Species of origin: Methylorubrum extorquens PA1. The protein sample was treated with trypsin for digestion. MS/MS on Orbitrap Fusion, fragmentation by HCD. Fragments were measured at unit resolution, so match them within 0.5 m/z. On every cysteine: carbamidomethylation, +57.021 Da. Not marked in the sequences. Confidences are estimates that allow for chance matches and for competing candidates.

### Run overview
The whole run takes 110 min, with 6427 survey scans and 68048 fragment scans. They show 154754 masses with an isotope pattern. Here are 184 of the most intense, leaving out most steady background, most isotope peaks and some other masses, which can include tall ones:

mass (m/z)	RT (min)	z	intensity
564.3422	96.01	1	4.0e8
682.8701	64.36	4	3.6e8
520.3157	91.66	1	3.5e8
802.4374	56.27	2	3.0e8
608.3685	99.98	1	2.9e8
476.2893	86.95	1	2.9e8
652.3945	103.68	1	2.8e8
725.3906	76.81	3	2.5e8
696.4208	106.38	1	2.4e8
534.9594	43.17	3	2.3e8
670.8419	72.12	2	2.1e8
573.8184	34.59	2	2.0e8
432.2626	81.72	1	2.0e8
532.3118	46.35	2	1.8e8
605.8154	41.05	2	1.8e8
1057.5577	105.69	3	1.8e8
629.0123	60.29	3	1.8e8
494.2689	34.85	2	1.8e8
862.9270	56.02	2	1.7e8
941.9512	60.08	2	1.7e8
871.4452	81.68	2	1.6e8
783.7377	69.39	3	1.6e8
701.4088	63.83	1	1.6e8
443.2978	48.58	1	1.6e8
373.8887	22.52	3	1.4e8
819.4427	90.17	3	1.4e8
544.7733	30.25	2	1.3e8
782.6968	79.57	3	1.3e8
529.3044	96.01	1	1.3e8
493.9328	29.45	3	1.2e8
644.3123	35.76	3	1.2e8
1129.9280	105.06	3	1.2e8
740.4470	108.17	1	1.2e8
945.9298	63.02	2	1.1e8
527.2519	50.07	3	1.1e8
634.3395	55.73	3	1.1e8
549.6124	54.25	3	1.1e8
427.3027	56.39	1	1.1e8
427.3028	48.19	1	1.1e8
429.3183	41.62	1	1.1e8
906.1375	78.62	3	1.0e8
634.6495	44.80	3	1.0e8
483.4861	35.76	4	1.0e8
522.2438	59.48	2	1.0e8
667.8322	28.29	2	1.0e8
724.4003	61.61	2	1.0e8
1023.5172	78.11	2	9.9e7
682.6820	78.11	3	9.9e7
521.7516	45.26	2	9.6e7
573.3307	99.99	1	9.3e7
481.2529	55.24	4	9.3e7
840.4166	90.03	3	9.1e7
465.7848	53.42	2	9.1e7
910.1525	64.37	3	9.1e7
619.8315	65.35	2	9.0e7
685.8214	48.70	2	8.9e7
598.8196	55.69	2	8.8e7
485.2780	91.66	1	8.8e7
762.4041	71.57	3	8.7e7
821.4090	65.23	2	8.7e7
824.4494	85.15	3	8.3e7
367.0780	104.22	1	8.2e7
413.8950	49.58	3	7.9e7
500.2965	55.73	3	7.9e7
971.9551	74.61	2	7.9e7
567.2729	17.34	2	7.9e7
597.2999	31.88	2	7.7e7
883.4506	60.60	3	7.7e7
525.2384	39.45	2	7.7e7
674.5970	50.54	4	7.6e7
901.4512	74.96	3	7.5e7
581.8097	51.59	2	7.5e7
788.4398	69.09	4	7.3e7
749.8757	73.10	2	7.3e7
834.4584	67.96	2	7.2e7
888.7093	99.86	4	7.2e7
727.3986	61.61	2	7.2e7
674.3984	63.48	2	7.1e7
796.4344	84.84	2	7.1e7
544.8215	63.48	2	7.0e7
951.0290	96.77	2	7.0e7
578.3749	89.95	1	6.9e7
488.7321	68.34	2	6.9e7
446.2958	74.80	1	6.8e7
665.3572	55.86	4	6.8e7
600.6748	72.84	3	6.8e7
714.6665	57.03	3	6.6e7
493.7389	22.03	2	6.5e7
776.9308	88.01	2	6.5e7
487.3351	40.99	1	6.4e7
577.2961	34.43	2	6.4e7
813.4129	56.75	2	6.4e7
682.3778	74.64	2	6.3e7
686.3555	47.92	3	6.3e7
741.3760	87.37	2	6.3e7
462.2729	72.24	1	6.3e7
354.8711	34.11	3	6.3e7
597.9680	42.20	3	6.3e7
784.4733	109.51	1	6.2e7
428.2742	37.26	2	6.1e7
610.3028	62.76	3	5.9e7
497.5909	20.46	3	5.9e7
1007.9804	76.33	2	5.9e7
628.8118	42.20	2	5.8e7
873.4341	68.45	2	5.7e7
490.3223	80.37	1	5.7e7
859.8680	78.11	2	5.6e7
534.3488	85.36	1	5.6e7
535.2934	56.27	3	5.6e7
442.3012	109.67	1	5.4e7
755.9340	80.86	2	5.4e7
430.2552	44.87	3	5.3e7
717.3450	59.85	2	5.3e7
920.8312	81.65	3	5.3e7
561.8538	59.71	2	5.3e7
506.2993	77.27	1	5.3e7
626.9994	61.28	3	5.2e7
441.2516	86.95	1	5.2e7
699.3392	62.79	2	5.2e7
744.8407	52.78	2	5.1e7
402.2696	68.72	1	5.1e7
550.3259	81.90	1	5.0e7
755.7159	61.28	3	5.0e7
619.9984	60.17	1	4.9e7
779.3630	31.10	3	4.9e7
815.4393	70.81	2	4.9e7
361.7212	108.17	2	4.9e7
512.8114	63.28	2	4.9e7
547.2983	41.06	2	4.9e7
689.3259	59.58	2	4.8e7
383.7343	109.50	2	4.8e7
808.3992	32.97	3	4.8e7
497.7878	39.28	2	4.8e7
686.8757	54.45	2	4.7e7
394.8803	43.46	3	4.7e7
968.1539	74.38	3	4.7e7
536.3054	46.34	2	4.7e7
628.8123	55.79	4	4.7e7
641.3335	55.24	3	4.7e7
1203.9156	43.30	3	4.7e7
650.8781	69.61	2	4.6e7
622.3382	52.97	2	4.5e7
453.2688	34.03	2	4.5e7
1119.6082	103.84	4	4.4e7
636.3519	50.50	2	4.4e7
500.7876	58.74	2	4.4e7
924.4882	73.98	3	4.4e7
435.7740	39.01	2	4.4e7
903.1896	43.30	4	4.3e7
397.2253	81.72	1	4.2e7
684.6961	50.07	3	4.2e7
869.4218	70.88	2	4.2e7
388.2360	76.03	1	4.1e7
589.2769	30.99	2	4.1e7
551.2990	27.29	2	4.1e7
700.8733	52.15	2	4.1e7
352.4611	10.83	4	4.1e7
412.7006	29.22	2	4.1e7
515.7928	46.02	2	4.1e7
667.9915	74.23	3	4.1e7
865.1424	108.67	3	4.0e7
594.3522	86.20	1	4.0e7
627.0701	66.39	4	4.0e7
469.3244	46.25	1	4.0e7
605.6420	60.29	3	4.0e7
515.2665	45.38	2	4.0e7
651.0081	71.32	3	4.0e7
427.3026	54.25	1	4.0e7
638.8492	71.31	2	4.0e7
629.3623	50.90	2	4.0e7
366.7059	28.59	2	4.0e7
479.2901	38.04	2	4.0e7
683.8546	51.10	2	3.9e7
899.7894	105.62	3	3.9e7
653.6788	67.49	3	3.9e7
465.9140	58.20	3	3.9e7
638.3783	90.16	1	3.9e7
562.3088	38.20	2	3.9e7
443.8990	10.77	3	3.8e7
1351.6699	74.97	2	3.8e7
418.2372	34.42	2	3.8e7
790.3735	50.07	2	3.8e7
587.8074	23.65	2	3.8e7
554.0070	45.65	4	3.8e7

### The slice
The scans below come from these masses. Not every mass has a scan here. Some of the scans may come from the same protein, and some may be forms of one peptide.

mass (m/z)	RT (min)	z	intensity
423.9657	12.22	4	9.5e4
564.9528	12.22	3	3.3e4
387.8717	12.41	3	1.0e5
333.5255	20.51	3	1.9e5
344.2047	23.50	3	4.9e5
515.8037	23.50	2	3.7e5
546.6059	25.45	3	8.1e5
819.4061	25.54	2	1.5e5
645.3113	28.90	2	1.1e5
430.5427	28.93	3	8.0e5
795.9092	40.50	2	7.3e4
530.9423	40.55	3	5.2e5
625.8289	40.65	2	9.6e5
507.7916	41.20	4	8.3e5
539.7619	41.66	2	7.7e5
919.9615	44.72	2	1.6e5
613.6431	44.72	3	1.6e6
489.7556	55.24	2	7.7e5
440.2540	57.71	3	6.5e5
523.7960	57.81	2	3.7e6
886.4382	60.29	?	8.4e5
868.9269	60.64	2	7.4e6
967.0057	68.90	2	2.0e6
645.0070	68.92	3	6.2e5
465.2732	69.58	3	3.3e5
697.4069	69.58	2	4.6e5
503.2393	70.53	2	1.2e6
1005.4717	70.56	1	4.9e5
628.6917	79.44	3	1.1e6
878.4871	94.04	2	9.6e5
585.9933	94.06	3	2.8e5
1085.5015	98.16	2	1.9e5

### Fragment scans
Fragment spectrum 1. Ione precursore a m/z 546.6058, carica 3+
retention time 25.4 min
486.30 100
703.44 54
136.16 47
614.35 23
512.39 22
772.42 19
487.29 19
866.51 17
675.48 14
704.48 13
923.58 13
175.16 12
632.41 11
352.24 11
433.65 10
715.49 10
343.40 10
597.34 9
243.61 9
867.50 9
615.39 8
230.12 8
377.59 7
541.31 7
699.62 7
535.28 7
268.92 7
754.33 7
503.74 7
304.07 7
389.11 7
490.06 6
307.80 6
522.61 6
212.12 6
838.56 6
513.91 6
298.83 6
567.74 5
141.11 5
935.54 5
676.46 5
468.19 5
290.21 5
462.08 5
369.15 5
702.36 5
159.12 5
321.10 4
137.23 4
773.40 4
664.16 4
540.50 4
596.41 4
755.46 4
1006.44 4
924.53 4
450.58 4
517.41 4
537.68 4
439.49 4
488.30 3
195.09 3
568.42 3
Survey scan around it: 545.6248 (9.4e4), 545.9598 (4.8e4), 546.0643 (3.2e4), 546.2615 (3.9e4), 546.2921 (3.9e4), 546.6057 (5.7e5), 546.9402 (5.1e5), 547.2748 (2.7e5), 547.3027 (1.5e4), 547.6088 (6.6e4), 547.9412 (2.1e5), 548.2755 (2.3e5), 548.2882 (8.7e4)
Ions assigned: 486.30 is y4 | 703.44 is b7 | 136.16 is Y immonium | 614.35 is y5 or b6-H2O | 772.42 is y7 | 487.29 is y4+i | 866.51 is b8 | 704.48 is b7+i | 923.58 is b9 | 175.16 is y1 | 632.41 is b6 | 352.24 is b7^2 | 433.65 is b8^2 | 715.49 is y6 | 343.40 is b7-H2O^2 | 597.34 is y5-NH3 | 243.61 is y4^2 | 867.50 is b8+i | 935.54 is y8 | 290.21 is y2 | 773.40 is y7+i | 596.41 is y5-H2O | 924.53 is b9+i | 517.41 is a5
Best hit: RPAGYSAYGTQPVDR (0.99)

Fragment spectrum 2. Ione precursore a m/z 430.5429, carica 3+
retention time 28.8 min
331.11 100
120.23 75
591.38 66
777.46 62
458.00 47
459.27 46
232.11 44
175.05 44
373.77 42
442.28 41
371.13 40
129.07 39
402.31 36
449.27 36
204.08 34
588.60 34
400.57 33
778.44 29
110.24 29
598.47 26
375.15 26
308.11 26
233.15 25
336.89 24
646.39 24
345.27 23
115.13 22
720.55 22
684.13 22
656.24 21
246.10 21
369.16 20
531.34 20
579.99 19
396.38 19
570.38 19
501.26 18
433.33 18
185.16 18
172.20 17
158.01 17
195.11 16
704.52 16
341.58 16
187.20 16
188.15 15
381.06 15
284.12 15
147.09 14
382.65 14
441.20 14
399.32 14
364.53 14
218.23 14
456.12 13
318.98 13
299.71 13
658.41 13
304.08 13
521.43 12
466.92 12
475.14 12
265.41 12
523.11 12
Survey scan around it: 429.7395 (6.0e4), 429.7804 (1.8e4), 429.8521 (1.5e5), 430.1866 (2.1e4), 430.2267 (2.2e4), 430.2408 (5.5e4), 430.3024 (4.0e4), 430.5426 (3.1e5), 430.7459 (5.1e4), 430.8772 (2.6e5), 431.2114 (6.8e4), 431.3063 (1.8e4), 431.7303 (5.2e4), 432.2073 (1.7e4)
Ions assigned: 331.11 is y3 | 120.23 is F immonium | 777.46 is y8 | 458.00 is y9^2 | 459.27 is y4 | 232.11 is y2 | 175.05 is y1 | 373.77 is y11^3 | 588.60 is y12^2 | 778.44 is y8+i | 115.13 is b2 or b4^2 | 531.34 is y10^2 | 441.20 is y4-H2O
Best hit: GGGGFHGGGFQVGR (0.99)

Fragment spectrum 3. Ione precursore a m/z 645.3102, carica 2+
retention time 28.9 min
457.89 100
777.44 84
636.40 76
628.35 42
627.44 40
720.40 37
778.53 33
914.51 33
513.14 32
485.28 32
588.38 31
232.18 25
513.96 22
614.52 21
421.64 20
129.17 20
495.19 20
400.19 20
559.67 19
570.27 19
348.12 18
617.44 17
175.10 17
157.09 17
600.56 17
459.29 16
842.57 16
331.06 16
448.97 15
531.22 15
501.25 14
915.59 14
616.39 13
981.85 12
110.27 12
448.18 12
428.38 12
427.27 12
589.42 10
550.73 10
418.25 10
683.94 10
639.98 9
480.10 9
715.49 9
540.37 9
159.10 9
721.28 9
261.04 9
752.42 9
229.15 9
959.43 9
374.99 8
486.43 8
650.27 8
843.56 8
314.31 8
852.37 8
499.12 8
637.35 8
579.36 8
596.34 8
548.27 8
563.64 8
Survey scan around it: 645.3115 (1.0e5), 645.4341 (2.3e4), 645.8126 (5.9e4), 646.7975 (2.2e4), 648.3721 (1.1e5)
Same neutral mass as scan 2, in a different charge state and at about the same time. The peaks in common include that scan's y1, y2, y4, y8 and y9^2.
Ions assigned: 457.89 is y9^2 | 777.44 is y8 | 636.40 is precursor-H2O^2 | 627.44 is b8 | 720.40 is y7 | 778.53 is y8+i | 914.51 is y9 | 513.14 is b6 | 485.28 is a6 | 588.38 is y5-H2O or y12^2 | 232.18 is y2 | 495.19 is b6-H2O | 570.27 is b7 | 348.12 is a5 | 175.10 is y1 | 157.09 is y1-H2O | 459.29 is y4 | 915.59 is y9+i | 721.28 is y7+i | 229.15 is b4 | 959.43 is b11 | 314.31 is b8^2 or y3-NH3 | 579.36 is y12-H2O^2
Best hit: GGGGFHGGGFQVGR (0.99)

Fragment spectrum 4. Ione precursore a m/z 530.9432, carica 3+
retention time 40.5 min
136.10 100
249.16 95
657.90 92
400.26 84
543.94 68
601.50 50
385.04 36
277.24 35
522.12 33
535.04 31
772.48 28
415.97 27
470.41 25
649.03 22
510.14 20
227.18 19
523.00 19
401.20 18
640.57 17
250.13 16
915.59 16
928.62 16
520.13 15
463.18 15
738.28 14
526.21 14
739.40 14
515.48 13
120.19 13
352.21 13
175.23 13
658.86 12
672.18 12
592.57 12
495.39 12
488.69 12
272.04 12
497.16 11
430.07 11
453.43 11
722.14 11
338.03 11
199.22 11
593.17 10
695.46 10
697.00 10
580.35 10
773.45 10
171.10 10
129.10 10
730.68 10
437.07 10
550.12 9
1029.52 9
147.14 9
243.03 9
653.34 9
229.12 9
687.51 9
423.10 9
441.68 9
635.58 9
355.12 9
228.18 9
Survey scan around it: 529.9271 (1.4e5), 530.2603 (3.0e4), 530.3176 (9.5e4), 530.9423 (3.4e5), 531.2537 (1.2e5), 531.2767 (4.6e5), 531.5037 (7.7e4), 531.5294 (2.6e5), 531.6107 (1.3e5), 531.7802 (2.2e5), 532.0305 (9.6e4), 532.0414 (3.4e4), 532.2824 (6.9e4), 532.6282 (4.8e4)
Ions assigned: 136.10 is Y immonium | 249.16 is a2 | 657.90 is y12^2 | 400.26 is y3 | 543.94 is y10^2 | 601.50 is y11^2 | 277.24 is b2 | 535.04 is y10-H2O^2 | 772.48 is y6 | 401.20 is y3+i | 928.62 is y8 | 515.48 is y4 or y9^2 | 773.45 is y6+i | 129.10 is y1-H2O | 1029.52 is y9 | 147.14 is y1
Best hit: LYLDGTGVEQDPRK (0.99)

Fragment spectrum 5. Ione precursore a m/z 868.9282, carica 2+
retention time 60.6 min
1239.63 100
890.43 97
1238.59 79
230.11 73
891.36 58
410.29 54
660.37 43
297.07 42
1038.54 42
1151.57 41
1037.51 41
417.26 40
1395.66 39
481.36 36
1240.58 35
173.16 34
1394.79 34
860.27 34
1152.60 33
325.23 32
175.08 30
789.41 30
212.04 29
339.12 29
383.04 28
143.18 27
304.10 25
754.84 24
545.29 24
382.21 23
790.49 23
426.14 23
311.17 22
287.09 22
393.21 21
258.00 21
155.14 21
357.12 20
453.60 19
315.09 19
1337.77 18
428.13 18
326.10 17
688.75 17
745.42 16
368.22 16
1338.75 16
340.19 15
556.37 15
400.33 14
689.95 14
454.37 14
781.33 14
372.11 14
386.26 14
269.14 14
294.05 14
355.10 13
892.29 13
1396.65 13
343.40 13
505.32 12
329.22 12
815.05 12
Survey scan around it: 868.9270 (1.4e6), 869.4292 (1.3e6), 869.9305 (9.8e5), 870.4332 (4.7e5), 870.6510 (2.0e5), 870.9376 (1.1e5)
Ions assigned: 890.43 is y7 | 1238.59 is y10 | 230.11 is b3 | 891.36 is y7+i | 660.37 is y5 | 1151.57 is y9 | 1037.51 is y8 | 417.26 is y3 | 481.36 is b6-H2O | 1394.79 is y12 | 860.27 is precursor-H2O^2 | 1152.60 is y9+i | 325.23 is b4-H2O | 175.08 is y1 | 789.41 is y6 | 212.04 is b3-H2O | 143.18 is b2 | 304.10 is y2 | 545.29 is y4 | 382.21 is b5-H2O | 287.09 is y2-NH3 | 1337.77 is y11 | 745.42 is y13-H2O^2 | 1338.75 is y11+i | 400.33 is b5
Best hit: AASIGVSNFTEDQLER (0.99)

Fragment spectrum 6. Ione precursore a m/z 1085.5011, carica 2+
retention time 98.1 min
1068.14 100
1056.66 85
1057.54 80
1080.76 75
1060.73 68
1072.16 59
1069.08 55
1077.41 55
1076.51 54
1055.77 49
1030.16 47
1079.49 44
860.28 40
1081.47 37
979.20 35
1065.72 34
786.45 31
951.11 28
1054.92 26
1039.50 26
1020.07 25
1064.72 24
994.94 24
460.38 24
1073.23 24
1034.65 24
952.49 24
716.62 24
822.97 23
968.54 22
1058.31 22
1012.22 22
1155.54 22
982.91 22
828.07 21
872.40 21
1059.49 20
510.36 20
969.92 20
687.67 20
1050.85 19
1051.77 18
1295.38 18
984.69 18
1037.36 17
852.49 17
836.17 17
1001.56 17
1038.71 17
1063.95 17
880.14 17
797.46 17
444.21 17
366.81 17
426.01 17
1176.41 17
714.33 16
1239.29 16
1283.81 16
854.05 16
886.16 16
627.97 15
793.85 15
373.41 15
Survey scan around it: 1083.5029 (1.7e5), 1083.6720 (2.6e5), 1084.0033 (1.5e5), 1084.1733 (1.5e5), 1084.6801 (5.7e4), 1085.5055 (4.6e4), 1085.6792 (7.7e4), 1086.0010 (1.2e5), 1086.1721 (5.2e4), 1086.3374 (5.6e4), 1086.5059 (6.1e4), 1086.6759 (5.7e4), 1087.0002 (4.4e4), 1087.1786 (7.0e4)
Ions assigned: 1056.66 is y10 | 1077.41 is precursor-NH3^2 | 1076.51 is precursor-H2O^2 | 1039.50 is y10-NH3 | 460.38 is b4 | 1001.56 is b8 | 444.21 is y4 | 373.41 is y3
Best hit: NDDDWLELIPDEAAEAPTR (0.30)

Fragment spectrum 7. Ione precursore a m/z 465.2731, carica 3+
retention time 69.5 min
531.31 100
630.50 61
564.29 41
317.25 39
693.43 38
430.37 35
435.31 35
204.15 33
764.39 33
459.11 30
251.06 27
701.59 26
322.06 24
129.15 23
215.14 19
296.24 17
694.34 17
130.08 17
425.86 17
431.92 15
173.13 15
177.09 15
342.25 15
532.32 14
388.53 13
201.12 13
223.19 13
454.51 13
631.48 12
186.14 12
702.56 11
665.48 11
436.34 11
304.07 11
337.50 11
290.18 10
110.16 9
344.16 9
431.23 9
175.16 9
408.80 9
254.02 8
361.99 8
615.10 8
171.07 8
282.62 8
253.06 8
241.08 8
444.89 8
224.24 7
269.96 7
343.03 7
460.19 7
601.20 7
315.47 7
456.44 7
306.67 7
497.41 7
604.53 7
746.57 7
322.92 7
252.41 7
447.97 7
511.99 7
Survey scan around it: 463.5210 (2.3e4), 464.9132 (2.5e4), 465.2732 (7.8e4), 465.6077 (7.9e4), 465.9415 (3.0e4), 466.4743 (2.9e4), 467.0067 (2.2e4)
Ions assigned: 531.31 is y5 | 630.50 is y6 | 564.29 is b5 | 317.25 is y3 | 693.43 is b6 | 430.37 is y4 | 435.31 is b4 | 204.15 is y2 | 764.39 is b7 | 701.59 is y7 | 129.15 is y1-H2O | 694.34 is b6+i | 532.32 is y5+i | 223.19 is a2 | 631.48 is y6+i | 186.14 is y2-H2O | 702.56 is y7+i | 436.34 is b4+i | 431.23 is y4+i
Best hit: HIALEEAVTLLGK (0.99)

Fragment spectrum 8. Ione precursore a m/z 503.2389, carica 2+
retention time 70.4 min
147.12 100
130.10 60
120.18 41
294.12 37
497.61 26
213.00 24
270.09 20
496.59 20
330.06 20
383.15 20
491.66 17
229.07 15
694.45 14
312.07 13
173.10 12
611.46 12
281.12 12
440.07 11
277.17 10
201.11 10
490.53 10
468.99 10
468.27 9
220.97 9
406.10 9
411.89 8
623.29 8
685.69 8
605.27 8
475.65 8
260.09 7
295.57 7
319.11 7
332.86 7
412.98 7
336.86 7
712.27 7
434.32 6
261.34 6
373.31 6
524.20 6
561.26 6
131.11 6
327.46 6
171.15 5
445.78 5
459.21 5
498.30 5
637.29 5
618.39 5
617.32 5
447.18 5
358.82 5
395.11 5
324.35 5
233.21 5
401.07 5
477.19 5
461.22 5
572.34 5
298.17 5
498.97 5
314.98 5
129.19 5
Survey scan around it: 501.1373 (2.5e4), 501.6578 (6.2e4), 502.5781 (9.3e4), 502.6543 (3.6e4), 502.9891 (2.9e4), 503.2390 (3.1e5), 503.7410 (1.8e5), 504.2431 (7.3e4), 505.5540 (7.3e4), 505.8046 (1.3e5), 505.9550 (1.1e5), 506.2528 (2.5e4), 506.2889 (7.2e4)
Ions assigned: 147.12 is y1 | 130.10 is y1-NH3 | 120.18 is F immonium | 294.12 is y2 | 383.15 is b4 | 694.45 is b7-H2O | 611.46 is b6 | 277.17 is y2-NH3 | 623.29 is y5 | 605.27 is y5-H2O | 712.27 is b7 | 171.15 is b2 | 395.11 is y3
Best hit: IGPDPMTFQ (0.99)

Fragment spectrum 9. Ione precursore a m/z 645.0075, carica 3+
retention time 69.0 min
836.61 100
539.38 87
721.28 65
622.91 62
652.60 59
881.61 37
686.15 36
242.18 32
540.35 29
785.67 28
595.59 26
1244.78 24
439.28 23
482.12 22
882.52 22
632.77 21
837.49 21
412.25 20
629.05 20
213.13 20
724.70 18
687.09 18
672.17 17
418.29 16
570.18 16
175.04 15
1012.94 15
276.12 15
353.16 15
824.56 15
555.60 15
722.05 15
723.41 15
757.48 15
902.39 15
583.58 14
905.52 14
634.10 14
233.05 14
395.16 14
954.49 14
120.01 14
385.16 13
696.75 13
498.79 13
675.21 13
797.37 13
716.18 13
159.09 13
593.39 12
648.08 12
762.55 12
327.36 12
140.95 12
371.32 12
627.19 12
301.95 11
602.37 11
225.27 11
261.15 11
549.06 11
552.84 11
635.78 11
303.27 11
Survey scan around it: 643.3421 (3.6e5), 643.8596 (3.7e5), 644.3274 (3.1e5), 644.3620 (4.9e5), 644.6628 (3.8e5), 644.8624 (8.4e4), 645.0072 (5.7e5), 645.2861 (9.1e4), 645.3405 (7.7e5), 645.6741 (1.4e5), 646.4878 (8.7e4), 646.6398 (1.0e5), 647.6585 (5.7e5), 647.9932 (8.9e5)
Ions assigned: 539.38 is y5 | 652.60 is y6 | 881.61 is y9 | 242.18 is b2 | 540.35 is y5+i | 482.12 is y4 or y10-H2O^2 | 882.52 is y9+i | 175.04 is y1 | 353.16 is b3-H2O | 824.56 is y8 | 555.60 is b11^2 | 723.41 is y7 | 395.16 is y3 | 371.32 is b3 | 225.27 is b2-NH3
Best hit: LQEAETPALVGTALGSGYR (0.99)

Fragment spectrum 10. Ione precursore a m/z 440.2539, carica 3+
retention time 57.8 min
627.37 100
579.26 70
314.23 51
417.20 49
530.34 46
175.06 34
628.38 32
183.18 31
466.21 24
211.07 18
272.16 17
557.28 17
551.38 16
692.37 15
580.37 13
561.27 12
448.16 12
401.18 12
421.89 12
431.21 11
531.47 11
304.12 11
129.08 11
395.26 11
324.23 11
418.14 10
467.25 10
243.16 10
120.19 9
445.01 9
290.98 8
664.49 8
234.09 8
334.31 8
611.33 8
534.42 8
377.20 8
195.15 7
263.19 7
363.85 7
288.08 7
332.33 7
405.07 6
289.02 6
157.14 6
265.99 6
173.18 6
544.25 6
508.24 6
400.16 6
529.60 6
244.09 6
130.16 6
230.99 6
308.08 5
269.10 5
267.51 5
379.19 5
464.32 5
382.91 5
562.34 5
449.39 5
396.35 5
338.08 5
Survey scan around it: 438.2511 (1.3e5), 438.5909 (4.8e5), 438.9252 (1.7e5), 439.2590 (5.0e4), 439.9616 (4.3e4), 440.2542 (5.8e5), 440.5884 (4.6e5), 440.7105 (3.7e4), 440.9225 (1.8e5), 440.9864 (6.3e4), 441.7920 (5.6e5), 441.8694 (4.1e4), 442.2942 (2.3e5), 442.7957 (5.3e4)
Ions assigned: 627.37 is y5 | 579.26 is b6 | 314.23 is y5^2 | 417.20 is y3 | 530.34 is y4 | 175.06 is y1 | 628.38 is y5+i | 466.21 is b5 | 692.37 is b7 | 580.37 is b6+i | 561.27 is b6-H2O | 448.16 is b5-H2O | 531.47 is y4+i | 304.12 is y2 | 395.26 is b8^2 or b4 | 418.14 is y3+i | 467.25 is b5+i | 377.20 is b4-H2O | 195.15 is b2 | 157.14 is y1-H2O | 508.24 is b10^2 | 400.16 is y3-NH3 | 562.34 is b6-H2O+i
Best hit: GHAEALLPLIER (0.99)

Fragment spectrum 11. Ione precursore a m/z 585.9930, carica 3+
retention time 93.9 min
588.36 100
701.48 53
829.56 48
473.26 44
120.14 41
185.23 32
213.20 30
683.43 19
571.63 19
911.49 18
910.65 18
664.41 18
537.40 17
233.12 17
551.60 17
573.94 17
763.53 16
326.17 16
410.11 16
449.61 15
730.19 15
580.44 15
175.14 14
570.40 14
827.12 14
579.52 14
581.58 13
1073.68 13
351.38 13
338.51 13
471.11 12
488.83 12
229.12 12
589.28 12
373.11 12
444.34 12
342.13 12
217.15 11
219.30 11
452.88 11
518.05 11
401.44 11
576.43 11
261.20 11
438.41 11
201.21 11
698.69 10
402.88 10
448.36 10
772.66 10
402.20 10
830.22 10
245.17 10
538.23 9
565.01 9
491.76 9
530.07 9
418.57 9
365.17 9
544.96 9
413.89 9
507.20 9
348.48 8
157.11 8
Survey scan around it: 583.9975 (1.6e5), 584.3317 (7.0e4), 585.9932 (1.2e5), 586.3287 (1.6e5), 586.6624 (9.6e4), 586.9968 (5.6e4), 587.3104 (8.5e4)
Ions assigned: 588.36 is y5 | 701.48 is y6 | 473.26 is y4 | 120.14 is F immonium | 185.23 is a2 | 213.20 is b2 | 683.43 is b6 | 537.40 is y10^2 | 175.14 is y1 | 1073.68 is y10 | 351.38 is y6^2 | 488.83 is y9^2 | 589.28 is y5+i | 772.66 is y14^2 | 157.11 is y1-H2O
Best hit: VLLLDEPFGALDAQVR (0.99)

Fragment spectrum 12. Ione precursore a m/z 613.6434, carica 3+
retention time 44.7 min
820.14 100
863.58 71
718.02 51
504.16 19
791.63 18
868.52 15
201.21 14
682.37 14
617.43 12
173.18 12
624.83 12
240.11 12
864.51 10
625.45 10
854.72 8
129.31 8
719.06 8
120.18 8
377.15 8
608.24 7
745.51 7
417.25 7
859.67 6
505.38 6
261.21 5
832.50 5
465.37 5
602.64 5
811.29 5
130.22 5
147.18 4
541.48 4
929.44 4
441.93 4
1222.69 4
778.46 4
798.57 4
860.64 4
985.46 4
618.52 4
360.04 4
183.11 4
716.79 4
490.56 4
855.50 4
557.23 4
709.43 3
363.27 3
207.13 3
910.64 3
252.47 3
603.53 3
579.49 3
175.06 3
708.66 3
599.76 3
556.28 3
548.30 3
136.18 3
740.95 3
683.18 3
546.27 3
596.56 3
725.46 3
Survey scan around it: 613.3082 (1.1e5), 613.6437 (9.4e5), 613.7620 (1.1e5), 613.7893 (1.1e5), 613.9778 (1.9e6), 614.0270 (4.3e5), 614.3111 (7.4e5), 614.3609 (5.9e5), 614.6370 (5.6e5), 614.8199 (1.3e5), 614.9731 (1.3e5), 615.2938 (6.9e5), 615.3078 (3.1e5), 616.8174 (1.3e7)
Ions assigned: 820.14 is y15^2 | 863.58 is y16^2 | 718.02 is y13^2 | 504.16 is b9^2 or y5 | 791.63 is y14^2 | 201.21 is b2 | 682.37 is y12^2 | 617.43 is y6 | 173.18 is a2 | 624.83 is y11^2 | 240.11 is b3-H2O | 854.72 is y16-H2O^2 | 120.18 is F immonium | 745.51 is y7 | 417.25 is y4 | 832.50 is y8 | 465.37 is y9^2 | 1222.69 is b11 | 618.52 is y6+i | 910.64 is b8 | 136.18 is Y immonium
Best hit: LSGFADRYPSQLSGGQR (0.99)

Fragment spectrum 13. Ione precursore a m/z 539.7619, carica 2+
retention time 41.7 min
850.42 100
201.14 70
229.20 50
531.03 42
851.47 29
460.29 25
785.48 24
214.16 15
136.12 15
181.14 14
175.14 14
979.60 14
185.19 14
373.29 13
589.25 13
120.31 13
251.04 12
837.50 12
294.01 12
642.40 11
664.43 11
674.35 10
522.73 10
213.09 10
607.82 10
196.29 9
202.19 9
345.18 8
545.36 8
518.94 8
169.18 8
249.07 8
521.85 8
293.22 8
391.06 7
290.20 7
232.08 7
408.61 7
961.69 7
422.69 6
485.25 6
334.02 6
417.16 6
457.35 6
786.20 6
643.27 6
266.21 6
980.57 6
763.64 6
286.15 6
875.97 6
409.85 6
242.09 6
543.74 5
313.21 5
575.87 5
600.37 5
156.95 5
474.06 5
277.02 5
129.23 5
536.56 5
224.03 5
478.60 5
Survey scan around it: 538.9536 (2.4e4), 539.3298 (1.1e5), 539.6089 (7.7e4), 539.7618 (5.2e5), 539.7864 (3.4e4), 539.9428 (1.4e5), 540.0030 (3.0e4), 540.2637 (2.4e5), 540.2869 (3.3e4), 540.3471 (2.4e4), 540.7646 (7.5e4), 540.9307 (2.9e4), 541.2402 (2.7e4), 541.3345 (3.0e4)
Ions assigned: 850.42 is y8 | 201.14 is a2 | 229.20 is b2 | 531.03 is precursor-H2O^2 | 851.47 is y8+i | 460.29 is y4 | 175.14 is y1 | 979.60 is y9 | 589.25 is y5 | 290.20 is y2 | 980.57 is y9+i | 286.15 is b3
Best hit: VEGGFEGLDR (0.99)

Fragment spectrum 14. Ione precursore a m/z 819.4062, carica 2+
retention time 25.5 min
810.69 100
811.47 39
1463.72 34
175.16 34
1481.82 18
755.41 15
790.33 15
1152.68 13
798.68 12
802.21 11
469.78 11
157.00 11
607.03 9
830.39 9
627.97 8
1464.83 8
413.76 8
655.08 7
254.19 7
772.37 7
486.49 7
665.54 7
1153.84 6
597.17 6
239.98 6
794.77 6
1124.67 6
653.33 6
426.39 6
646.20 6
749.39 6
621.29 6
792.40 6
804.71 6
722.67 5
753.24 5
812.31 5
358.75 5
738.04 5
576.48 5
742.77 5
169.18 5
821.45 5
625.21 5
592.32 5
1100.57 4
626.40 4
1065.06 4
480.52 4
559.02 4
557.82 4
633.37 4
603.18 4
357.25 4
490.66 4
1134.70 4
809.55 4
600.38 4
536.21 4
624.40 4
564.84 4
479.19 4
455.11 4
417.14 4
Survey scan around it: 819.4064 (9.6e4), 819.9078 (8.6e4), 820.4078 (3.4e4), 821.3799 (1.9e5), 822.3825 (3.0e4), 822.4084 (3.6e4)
The same neutral mass as scan 1, at another charge and at about the same time. Recurring here: scan 1's y1, y4 and y7.
Ions assigned: 810.69 is precursor-H2O^2 | 1463.72 is b14 | 175.16 is y1 | 1481.82 is y14 | 755.41 is y7-NH3 | 1152.68 is b11 | 157.00 is y1-H2O | 254.19 is b2 | 772.37 is y7 | 486.49 is y4 | 1153.84 is b11+i | 1124.67 is a11 | 1134.70 is b11-H2O
Best hit: RPAGYSAYGTQPVDR (0.90)

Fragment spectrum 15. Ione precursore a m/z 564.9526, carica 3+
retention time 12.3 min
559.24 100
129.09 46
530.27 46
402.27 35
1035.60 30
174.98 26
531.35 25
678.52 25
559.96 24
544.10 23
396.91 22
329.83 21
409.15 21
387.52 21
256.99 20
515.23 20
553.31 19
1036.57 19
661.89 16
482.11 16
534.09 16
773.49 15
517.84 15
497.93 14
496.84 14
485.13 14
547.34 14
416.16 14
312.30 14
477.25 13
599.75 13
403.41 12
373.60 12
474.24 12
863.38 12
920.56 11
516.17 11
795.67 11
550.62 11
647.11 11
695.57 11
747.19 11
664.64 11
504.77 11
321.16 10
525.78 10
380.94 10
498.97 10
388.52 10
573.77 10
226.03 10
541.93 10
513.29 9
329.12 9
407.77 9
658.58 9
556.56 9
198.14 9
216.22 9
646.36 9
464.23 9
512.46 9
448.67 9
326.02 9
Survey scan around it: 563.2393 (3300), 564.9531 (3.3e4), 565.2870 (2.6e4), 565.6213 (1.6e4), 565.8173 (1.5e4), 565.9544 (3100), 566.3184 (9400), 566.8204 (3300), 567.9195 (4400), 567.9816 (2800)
Ions assigned: 559.24 is precursor-H2O^3 | 530.27 is y5 | 402.27 is y4 | 1035.60 is b10 | 174.98 is y1 | 678.52 is b6 | 396.91 is b7^2 | 329.83 is y6^2 | 515.23 is b5 | 1036.57 is b10+i | 773.49 is y7 | 403.41 is y4+i | 863.38 is b8 | 920.56 is b9 | 513.29 is y5-NH3 | 658.58 is y6 | 216.22 is a3 | 646.36 is b12^2
Best hit: SGVRDYNAGDKQGAVR (0.99)

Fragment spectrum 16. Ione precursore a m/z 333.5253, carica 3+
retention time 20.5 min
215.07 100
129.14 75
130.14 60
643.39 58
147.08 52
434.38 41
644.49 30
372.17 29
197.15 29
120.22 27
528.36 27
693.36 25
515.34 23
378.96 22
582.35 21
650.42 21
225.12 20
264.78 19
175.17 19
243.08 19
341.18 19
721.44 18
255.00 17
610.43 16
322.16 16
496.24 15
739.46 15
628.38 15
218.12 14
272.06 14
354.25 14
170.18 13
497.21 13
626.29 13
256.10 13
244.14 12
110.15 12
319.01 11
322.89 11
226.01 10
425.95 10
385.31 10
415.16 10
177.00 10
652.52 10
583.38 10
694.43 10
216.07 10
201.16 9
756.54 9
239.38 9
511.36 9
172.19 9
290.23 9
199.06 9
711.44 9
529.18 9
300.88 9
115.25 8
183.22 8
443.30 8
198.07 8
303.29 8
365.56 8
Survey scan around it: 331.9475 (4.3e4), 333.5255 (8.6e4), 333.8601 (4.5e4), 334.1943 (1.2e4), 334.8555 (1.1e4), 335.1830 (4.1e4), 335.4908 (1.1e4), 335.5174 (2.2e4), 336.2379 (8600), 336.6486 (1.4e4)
Ions assigned: 215.07 is a2 | 129.14 is y1-H2O | 643.39 is y6 | 147.08 is y1 | 434.38 is y8-H2O^2 | 644.49 is y6+i | 372.17 is y4 | 528.36 is y5 | 378.96 is y7^2 | 225.12 is b2-H2O | 264.78 is y5^2 | 243.08 is b2 | 322.16 is y6^2 | 218.12 is y2 | 529.18 is y5+i | 443.30 is y8^2
Best hit: IEIDRPGAK (0.99)

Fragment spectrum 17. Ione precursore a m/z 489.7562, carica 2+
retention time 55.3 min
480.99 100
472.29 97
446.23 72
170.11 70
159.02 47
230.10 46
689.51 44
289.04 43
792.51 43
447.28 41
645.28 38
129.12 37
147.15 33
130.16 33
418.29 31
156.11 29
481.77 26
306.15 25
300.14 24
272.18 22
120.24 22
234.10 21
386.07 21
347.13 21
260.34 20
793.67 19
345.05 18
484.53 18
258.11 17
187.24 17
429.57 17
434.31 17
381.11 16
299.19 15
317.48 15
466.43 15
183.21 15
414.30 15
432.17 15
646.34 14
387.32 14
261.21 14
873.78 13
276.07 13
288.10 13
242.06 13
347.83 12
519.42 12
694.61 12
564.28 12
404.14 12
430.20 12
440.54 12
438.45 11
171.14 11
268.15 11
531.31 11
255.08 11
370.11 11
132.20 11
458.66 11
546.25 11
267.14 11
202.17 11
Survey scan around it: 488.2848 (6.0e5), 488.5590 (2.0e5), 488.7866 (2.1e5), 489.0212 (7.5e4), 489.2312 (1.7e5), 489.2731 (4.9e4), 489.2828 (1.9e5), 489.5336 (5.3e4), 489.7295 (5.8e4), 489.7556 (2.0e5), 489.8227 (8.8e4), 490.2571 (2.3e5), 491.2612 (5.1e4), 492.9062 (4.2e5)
Ions assigned: 480.99 is precursor-H2O^2 | 792.51 is y7 | 645.28 is y6 | 129.12 is y1-H2O | 147.15 is y1 | 418.29 is y4 | 306.15 is a2 | 120.24 is F immonium | 347.13 is y3 | 793.67 is y7+i | 646.34 is y6+i | 276.07 is y2 | 430.20 is b3-H2O | 531.31 is y5
Best hit: WFNLAAEK (0.99)

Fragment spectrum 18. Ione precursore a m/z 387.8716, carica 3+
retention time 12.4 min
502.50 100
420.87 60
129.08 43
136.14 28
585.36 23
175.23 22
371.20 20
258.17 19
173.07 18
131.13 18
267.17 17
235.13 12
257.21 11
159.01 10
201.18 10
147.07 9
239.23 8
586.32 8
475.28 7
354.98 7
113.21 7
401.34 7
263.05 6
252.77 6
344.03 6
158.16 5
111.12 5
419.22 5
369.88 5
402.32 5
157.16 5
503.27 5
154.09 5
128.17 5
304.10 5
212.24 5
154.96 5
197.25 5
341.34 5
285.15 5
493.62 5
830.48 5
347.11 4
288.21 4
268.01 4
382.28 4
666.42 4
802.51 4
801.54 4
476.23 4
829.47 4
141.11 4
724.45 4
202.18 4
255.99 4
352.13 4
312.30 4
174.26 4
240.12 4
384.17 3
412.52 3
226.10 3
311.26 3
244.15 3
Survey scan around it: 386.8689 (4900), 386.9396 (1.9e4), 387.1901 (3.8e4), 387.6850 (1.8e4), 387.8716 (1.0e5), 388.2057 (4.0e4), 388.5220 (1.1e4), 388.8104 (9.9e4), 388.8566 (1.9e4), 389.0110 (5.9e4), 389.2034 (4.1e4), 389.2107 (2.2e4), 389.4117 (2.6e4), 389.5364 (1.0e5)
Ions assigned: 502.50 is y8^2 | 420.87 is y7^2 | 136.14 is Y immonium | 585.36 is y5 | 175.23 is y1 | 371.20 is y6^2 | 131.13 is a2 | 159.01 is b2 | 201.18 is y3^2 | 586.32 is y5+i | 401.34 is y3 | 141.11 is b2-H2O
Best hit: GTYVRPSPER (0.99)

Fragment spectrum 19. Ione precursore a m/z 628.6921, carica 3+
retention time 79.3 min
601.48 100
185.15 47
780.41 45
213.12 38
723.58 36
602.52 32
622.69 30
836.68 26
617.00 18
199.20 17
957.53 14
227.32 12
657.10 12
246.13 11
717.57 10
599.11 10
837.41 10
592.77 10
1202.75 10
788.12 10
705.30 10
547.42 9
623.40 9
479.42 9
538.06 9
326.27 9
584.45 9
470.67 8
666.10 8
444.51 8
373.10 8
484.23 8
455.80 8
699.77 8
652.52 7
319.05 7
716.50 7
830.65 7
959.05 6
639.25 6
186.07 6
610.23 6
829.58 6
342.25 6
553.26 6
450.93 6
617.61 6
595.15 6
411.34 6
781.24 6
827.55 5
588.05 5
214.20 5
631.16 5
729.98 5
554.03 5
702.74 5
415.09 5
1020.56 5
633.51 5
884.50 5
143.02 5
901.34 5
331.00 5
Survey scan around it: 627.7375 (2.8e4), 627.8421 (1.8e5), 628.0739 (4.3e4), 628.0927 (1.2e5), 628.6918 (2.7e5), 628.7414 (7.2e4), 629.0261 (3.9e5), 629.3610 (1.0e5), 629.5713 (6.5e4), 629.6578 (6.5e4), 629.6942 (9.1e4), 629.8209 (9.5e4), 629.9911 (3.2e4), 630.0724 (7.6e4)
Against scan 11, this peptide measures about 128.10 Da heavier. Recurring here: that scan's b2. Shifted by that mass, divided by the ion's charge: that scan's y5 to 716.50 (y6 here), y6 to 829.58 (y7 here), y14^2 to 836.68 (y15^2 here).
Ions assigned: 601.48 is y5 or y11^2 | 185.15 is a2 | 780.41 is b7 | 213.12 is b2 | 723.58 is y13^2 | 622.69 is precursor-H2O^3 | 836.68 is y15^2 | 957.53 is y9 | 657.10 is y12-H2O^2 | 592.77 is y11-NH3^2 or y11-H2O^2 | 479.42 is y9^2 | 326.27 is b3 | 584.45 is y5-NH3 or b11^2 | 666.10 is y12^2 | 444.51 is y12^3 | 716.50 is y6 | 829.58 is y7 | 450.93 is y8^2 | 411.34 is a4 | 781.24 is b7+i | 827.55 is y15-H2O^2 | 633.51 is b12-H2O^2
Best hit: VLLLDEPFGALDAQVRK (0.99)

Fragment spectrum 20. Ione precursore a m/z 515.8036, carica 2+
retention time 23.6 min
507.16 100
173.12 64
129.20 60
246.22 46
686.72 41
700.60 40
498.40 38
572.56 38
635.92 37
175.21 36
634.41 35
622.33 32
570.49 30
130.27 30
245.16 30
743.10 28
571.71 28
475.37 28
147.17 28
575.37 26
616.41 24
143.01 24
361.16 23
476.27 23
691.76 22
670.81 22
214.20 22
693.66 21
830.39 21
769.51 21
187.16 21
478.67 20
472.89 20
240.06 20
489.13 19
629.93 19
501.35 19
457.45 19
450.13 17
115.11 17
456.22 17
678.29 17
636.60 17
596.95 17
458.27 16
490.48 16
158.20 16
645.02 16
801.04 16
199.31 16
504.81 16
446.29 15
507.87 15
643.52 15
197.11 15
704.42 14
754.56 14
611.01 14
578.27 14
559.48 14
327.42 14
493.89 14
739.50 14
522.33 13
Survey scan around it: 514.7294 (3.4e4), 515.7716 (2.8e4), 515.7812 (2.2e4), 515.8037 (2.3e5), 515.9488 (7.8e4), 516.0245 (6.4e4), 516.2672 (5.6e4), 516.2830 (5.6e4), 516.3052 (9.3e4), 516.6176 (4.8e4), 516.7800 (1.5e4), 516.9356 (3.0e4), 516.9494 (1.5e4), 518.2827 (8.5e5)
Ions assigned: 507.16 is precursor-H2O^2 | 175.21 is y1 | 245.16 is y2-NH3 | 575.37 is y5 | 143.01 is a2 | 361.16 is y3 | 769.51 is b7 | 456.22 is b4 | 704.42 is y6 | 327.42 is b3
Best hit: GLRETIVSR (0.95)

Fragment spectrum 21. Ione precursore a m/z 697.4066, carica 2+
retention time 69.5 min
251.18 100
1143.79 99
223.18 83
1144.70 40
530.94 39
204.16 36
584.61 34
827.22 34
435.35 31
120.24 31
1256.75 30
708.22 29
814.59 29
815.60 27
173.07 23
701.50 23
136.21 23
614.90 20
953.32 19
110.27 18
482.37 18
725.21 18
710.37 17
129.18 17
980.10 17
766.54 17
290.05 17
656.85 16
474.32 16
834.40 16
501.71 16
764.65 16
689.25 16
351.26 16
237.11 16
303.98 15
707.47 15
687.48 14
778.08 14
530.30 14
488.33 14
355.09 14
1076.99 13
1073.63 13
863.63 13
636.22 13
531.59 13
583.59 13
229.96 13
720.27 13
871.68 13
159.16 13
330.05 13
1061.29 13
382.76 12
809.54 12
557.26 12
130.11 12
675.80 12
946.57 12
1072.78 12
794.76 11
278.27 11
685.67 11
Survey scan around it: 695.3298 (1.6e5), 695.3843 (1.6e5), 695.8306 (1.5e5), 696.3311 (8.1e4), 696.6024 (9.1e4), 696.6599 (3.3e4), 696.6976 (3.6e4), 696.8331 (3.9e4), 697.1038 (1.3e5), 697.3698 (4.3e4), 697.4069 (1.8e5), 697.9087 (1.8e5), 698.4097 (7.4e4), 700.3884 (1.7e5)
The same neutral mass as scan 7, in a different charge state and at about the same time. Shared peaks include scan 7's b4, y2 and y7.
Ions assigned: 251.18 is b2 | 1143.79 is y11 | 223.18 is a2 | 1144.70 is y11+i | 204.16 is y2 | 435.35 is b4 | 1256.75 is y12 | 701.50 is y7 | 129.18 is y1-H2O | 351.26 is y7^2 | 863.63 is b8 | 382.76 is b7^2 | 946.57 is b9-H2O | 1072.78 is y10
Best hit: HIALEEAVTLLGK (0.99)

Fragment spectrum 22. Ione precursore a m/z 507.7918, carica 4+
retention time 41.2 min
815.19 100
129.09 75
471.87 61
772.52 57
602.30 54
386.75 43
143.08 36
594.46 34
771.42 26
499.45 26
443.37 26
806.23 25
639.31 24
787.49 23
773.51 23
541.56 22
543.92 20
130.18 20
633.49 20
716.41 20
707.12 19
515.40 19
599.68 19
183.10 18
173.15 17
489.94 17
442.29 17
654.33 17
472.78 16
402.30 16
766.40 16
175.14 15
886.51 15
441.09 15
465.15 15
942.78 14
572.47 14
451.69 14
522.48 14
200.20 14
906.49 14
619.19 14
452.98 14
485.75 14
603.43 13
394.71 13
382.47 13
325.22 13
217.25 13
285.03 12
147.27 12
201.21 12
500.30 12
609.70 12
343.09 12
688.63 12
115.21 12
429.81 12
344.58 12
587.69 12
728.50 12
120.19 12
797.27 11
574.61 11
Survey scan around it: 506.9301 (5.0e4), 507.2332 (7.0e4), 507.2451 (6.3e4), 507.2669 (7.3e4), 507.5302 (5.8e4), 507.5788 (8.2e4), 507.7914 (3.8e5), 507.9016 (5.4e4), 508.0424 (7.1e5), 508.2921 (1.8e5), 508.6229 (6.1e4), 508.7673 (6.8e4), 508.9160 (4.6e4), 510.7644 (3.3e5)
Ions assigned: 815.19 is y17^2 | 471.87 is y9^2 or y15-H2O^3 | 772.52 is y7 | 602.30 is y5 | 386.75 is y7^2 | 594.46 is y12^2 | 773.51 is y7+i | 543.92 is b12^2 or y17^3 | 515.40 is y4 | 183.10 is b2-H2O | 173.15 is a2 | 402.30 is y3 | 766.40 is y16^2 | 175.14 is y1 | 942.78 is y9 | 572.47 is b13^2 | 522.48 is y10^2 | 603.43 is y5+i
Best hit: LSAKPTGGEGSTGLGLSIVKR (0.99)

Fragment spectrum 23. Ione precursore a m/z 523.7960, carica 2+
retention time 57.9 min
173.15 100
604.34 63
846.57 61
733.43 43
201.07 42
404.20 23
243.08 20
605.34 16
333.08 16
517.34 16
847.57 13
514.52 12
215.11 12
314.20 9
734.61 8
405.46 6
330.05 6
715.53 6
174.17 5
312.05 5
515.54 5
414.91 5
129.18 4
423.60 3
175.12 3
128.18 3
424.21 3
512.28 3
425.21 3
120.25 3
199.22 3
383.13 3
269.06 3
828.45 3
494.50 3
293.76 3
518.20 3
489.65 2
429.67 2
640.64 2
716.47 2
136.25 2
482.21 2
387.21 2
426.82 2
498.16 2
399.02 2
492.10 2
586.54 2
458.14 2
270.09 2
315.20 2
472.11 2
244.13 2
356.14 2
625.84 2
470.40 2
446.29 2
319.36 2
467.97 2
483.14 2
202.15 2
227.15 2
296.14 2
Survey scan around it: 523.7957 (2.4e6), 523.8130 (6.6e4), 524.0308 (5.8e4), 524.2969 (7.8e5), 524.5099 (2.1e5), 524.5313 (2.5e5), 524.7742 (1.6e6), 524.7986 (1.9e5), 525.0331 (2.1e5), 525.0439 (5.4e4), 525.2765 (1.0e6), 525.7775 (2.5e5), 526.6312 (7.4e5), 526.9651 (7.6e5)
Ions assigned: 173.15 is a2 | 604.34 is y6 | 846.57 is y8 | 733.43 is y7 | 201.07 is b2 | 404.20 is y4 | 605.34 is y6+i | 333.08 is y3 | 517.34 is y5 | 847.57 is y8+i | 514.52 is precursor-H2O^2 | 314.20 is b3 | 734.61 is y7+i | 175.12 is y1 | 512.28 is b5-H2O | 828.45 is y8-H2O | 518.20 is y5+i | 387.21 is y4-NH3
Best hit: SILESLAGTR (0.99)

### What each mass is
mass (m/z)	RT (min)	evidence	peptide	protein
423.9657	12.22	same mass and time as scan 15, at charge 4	SGVRDYNAGDKQGAVR	Exopolysaccharide biosynthesis protein (A0A1S1NYF2)
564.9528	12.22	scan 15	SGVRDYNAGDKQGAVR	Exopolysaccharide biosynthesis protein (A0A1S1NYF2)
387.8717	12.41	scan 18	GTYVRPSPER	Exopolysaccharide biosynthesis protein (A0A1S1NYF2)
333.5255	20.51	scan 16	IEIDRPGAK	cysA
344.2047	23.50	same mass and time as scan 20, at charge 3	GLRETIVSR	Oxidoreductase (A0A1S1P982)
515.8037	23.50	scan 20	GLRETIVSR	Oxidoreductase (A0A1S1P982)
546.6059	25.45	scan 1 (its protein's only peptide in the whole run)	RPAGYSAYGTQPVDR	Uncharacterized protein (A0A2N9ARR3) (rests on one peptide)
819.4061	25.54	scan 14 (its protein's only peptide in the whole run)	RPAGYSAYGTQPVDR	Uncharacterized protein (A0A2N9ARR3) (rests on one peptide)
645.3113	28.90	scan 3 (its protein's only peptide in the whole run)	GGGGFHGGGFQVGR	Uncharacterized protein (A0A2N9AXP3) (rests on one peptide)
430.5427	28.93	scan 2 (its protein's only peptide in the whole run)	GGGGFHGGGFQVGR	Uncharacterized protein (A0A2N9AXP3) (rests on one peptide)
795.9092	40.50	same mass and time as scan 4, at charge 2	LYLDGTGVEQDPRK	Exopolysaccharide biosynthesis protein (A0A1S1NYF2)
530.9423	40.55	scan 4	LYLDGTGVEQDPRK	Exopolysaccharide biosynthesis protein (A0A1S1NYF2)
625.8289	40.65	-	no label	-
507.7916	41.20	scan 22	LSAKPTGGEGSTGLGLSIVKR	histidine kinase (A0AAX3WRI2)
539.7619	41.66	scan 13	VEGGFEGLDR	tsaB
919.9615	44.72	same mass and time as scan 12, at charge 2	LSGFADRYPSQLSGGQR	cysA
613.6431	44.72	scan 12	LSGFADRYPSQLSGGQR	cysA
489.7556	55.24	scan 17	WFNLAAEK	Exopolysaccharide biosynthesis protein (A0A1S1NYF2)
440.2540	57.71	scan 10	GHAEALLPLIER	tsaB
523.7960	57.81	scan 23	SILESLAGTR	ribH
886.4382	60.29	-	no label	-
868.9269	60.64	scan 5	AASIGVSNFTEDQLER	Oxidoreductase (A0A1S1P982)
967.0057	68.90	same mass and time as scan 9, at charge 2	LQEAETPALVGTALGSGYR	Oxidoreductase (A0A1S1P982)
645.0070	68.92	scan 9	LQEAETPALVGTALGSGYR	Oxidoreductase (A0A1S1P982)
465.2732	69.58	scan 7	HIALEEAVTLLGK	tsaB
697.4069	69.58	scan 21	HIALEEAVTLLGK	tsaB
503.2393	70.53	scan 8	IGPDPMTFQ	Oxidoreductase (A0A1S1P982)
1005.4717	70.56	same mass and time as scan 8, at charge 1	IGPDPMTFQ	Oxidoreductase (A0A1S1P982)
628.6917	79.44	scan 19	VLLLDEPFGALDAQVRK	cysA
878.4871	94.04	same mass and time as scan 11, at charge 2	VLLLDEPFGALDAQVR	cysA
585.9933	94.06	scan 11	VLLLDEPFGALDAQVR	cysA
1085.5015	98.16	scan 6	NDDDWLELIPDEAAEAPTR (only a guess)	histidine kinase (A0AAX3WRI2), if the peptide is right

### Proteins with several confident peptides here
- Scans 4, 15, 17 and 18: 4 peptides of Exopolysaccharide biosynthesis protein (BK022_16795, A0A1S1NYF2, Methylorubrum extorquens). These scans cover residues 68-83, 158-167, 191-204 and 208-215 of its 295 residues.
- Scans 5, 8, 9 and 20: 4 peptides of Oxidoreductase (BK022_00745, A0A1S1P982, Methylorubrum extorquens). These scans cover residues 28-46, 63-71, 137-152 and 270-278 of its 278 residues.
- Scans 7, 10, 13 and 21: 3 peptides of Peptidase M22, glycoprotease (tsaB, A0A1S1P4W6, Methylorubrum extorquens). These scans cover residues 36-47, 52-61 and 142-154 of its 226 residues.
- Scans 11, 12, 16 and 19: 4 peptides of ABC transporter, ATPase putative sulfate/thiosulfate transporter (cysA, A0A1P8QKU1, Methylorubrum extorquens). These scans cover residues 130-146, 161-177 and 310-318 of its 347 residues.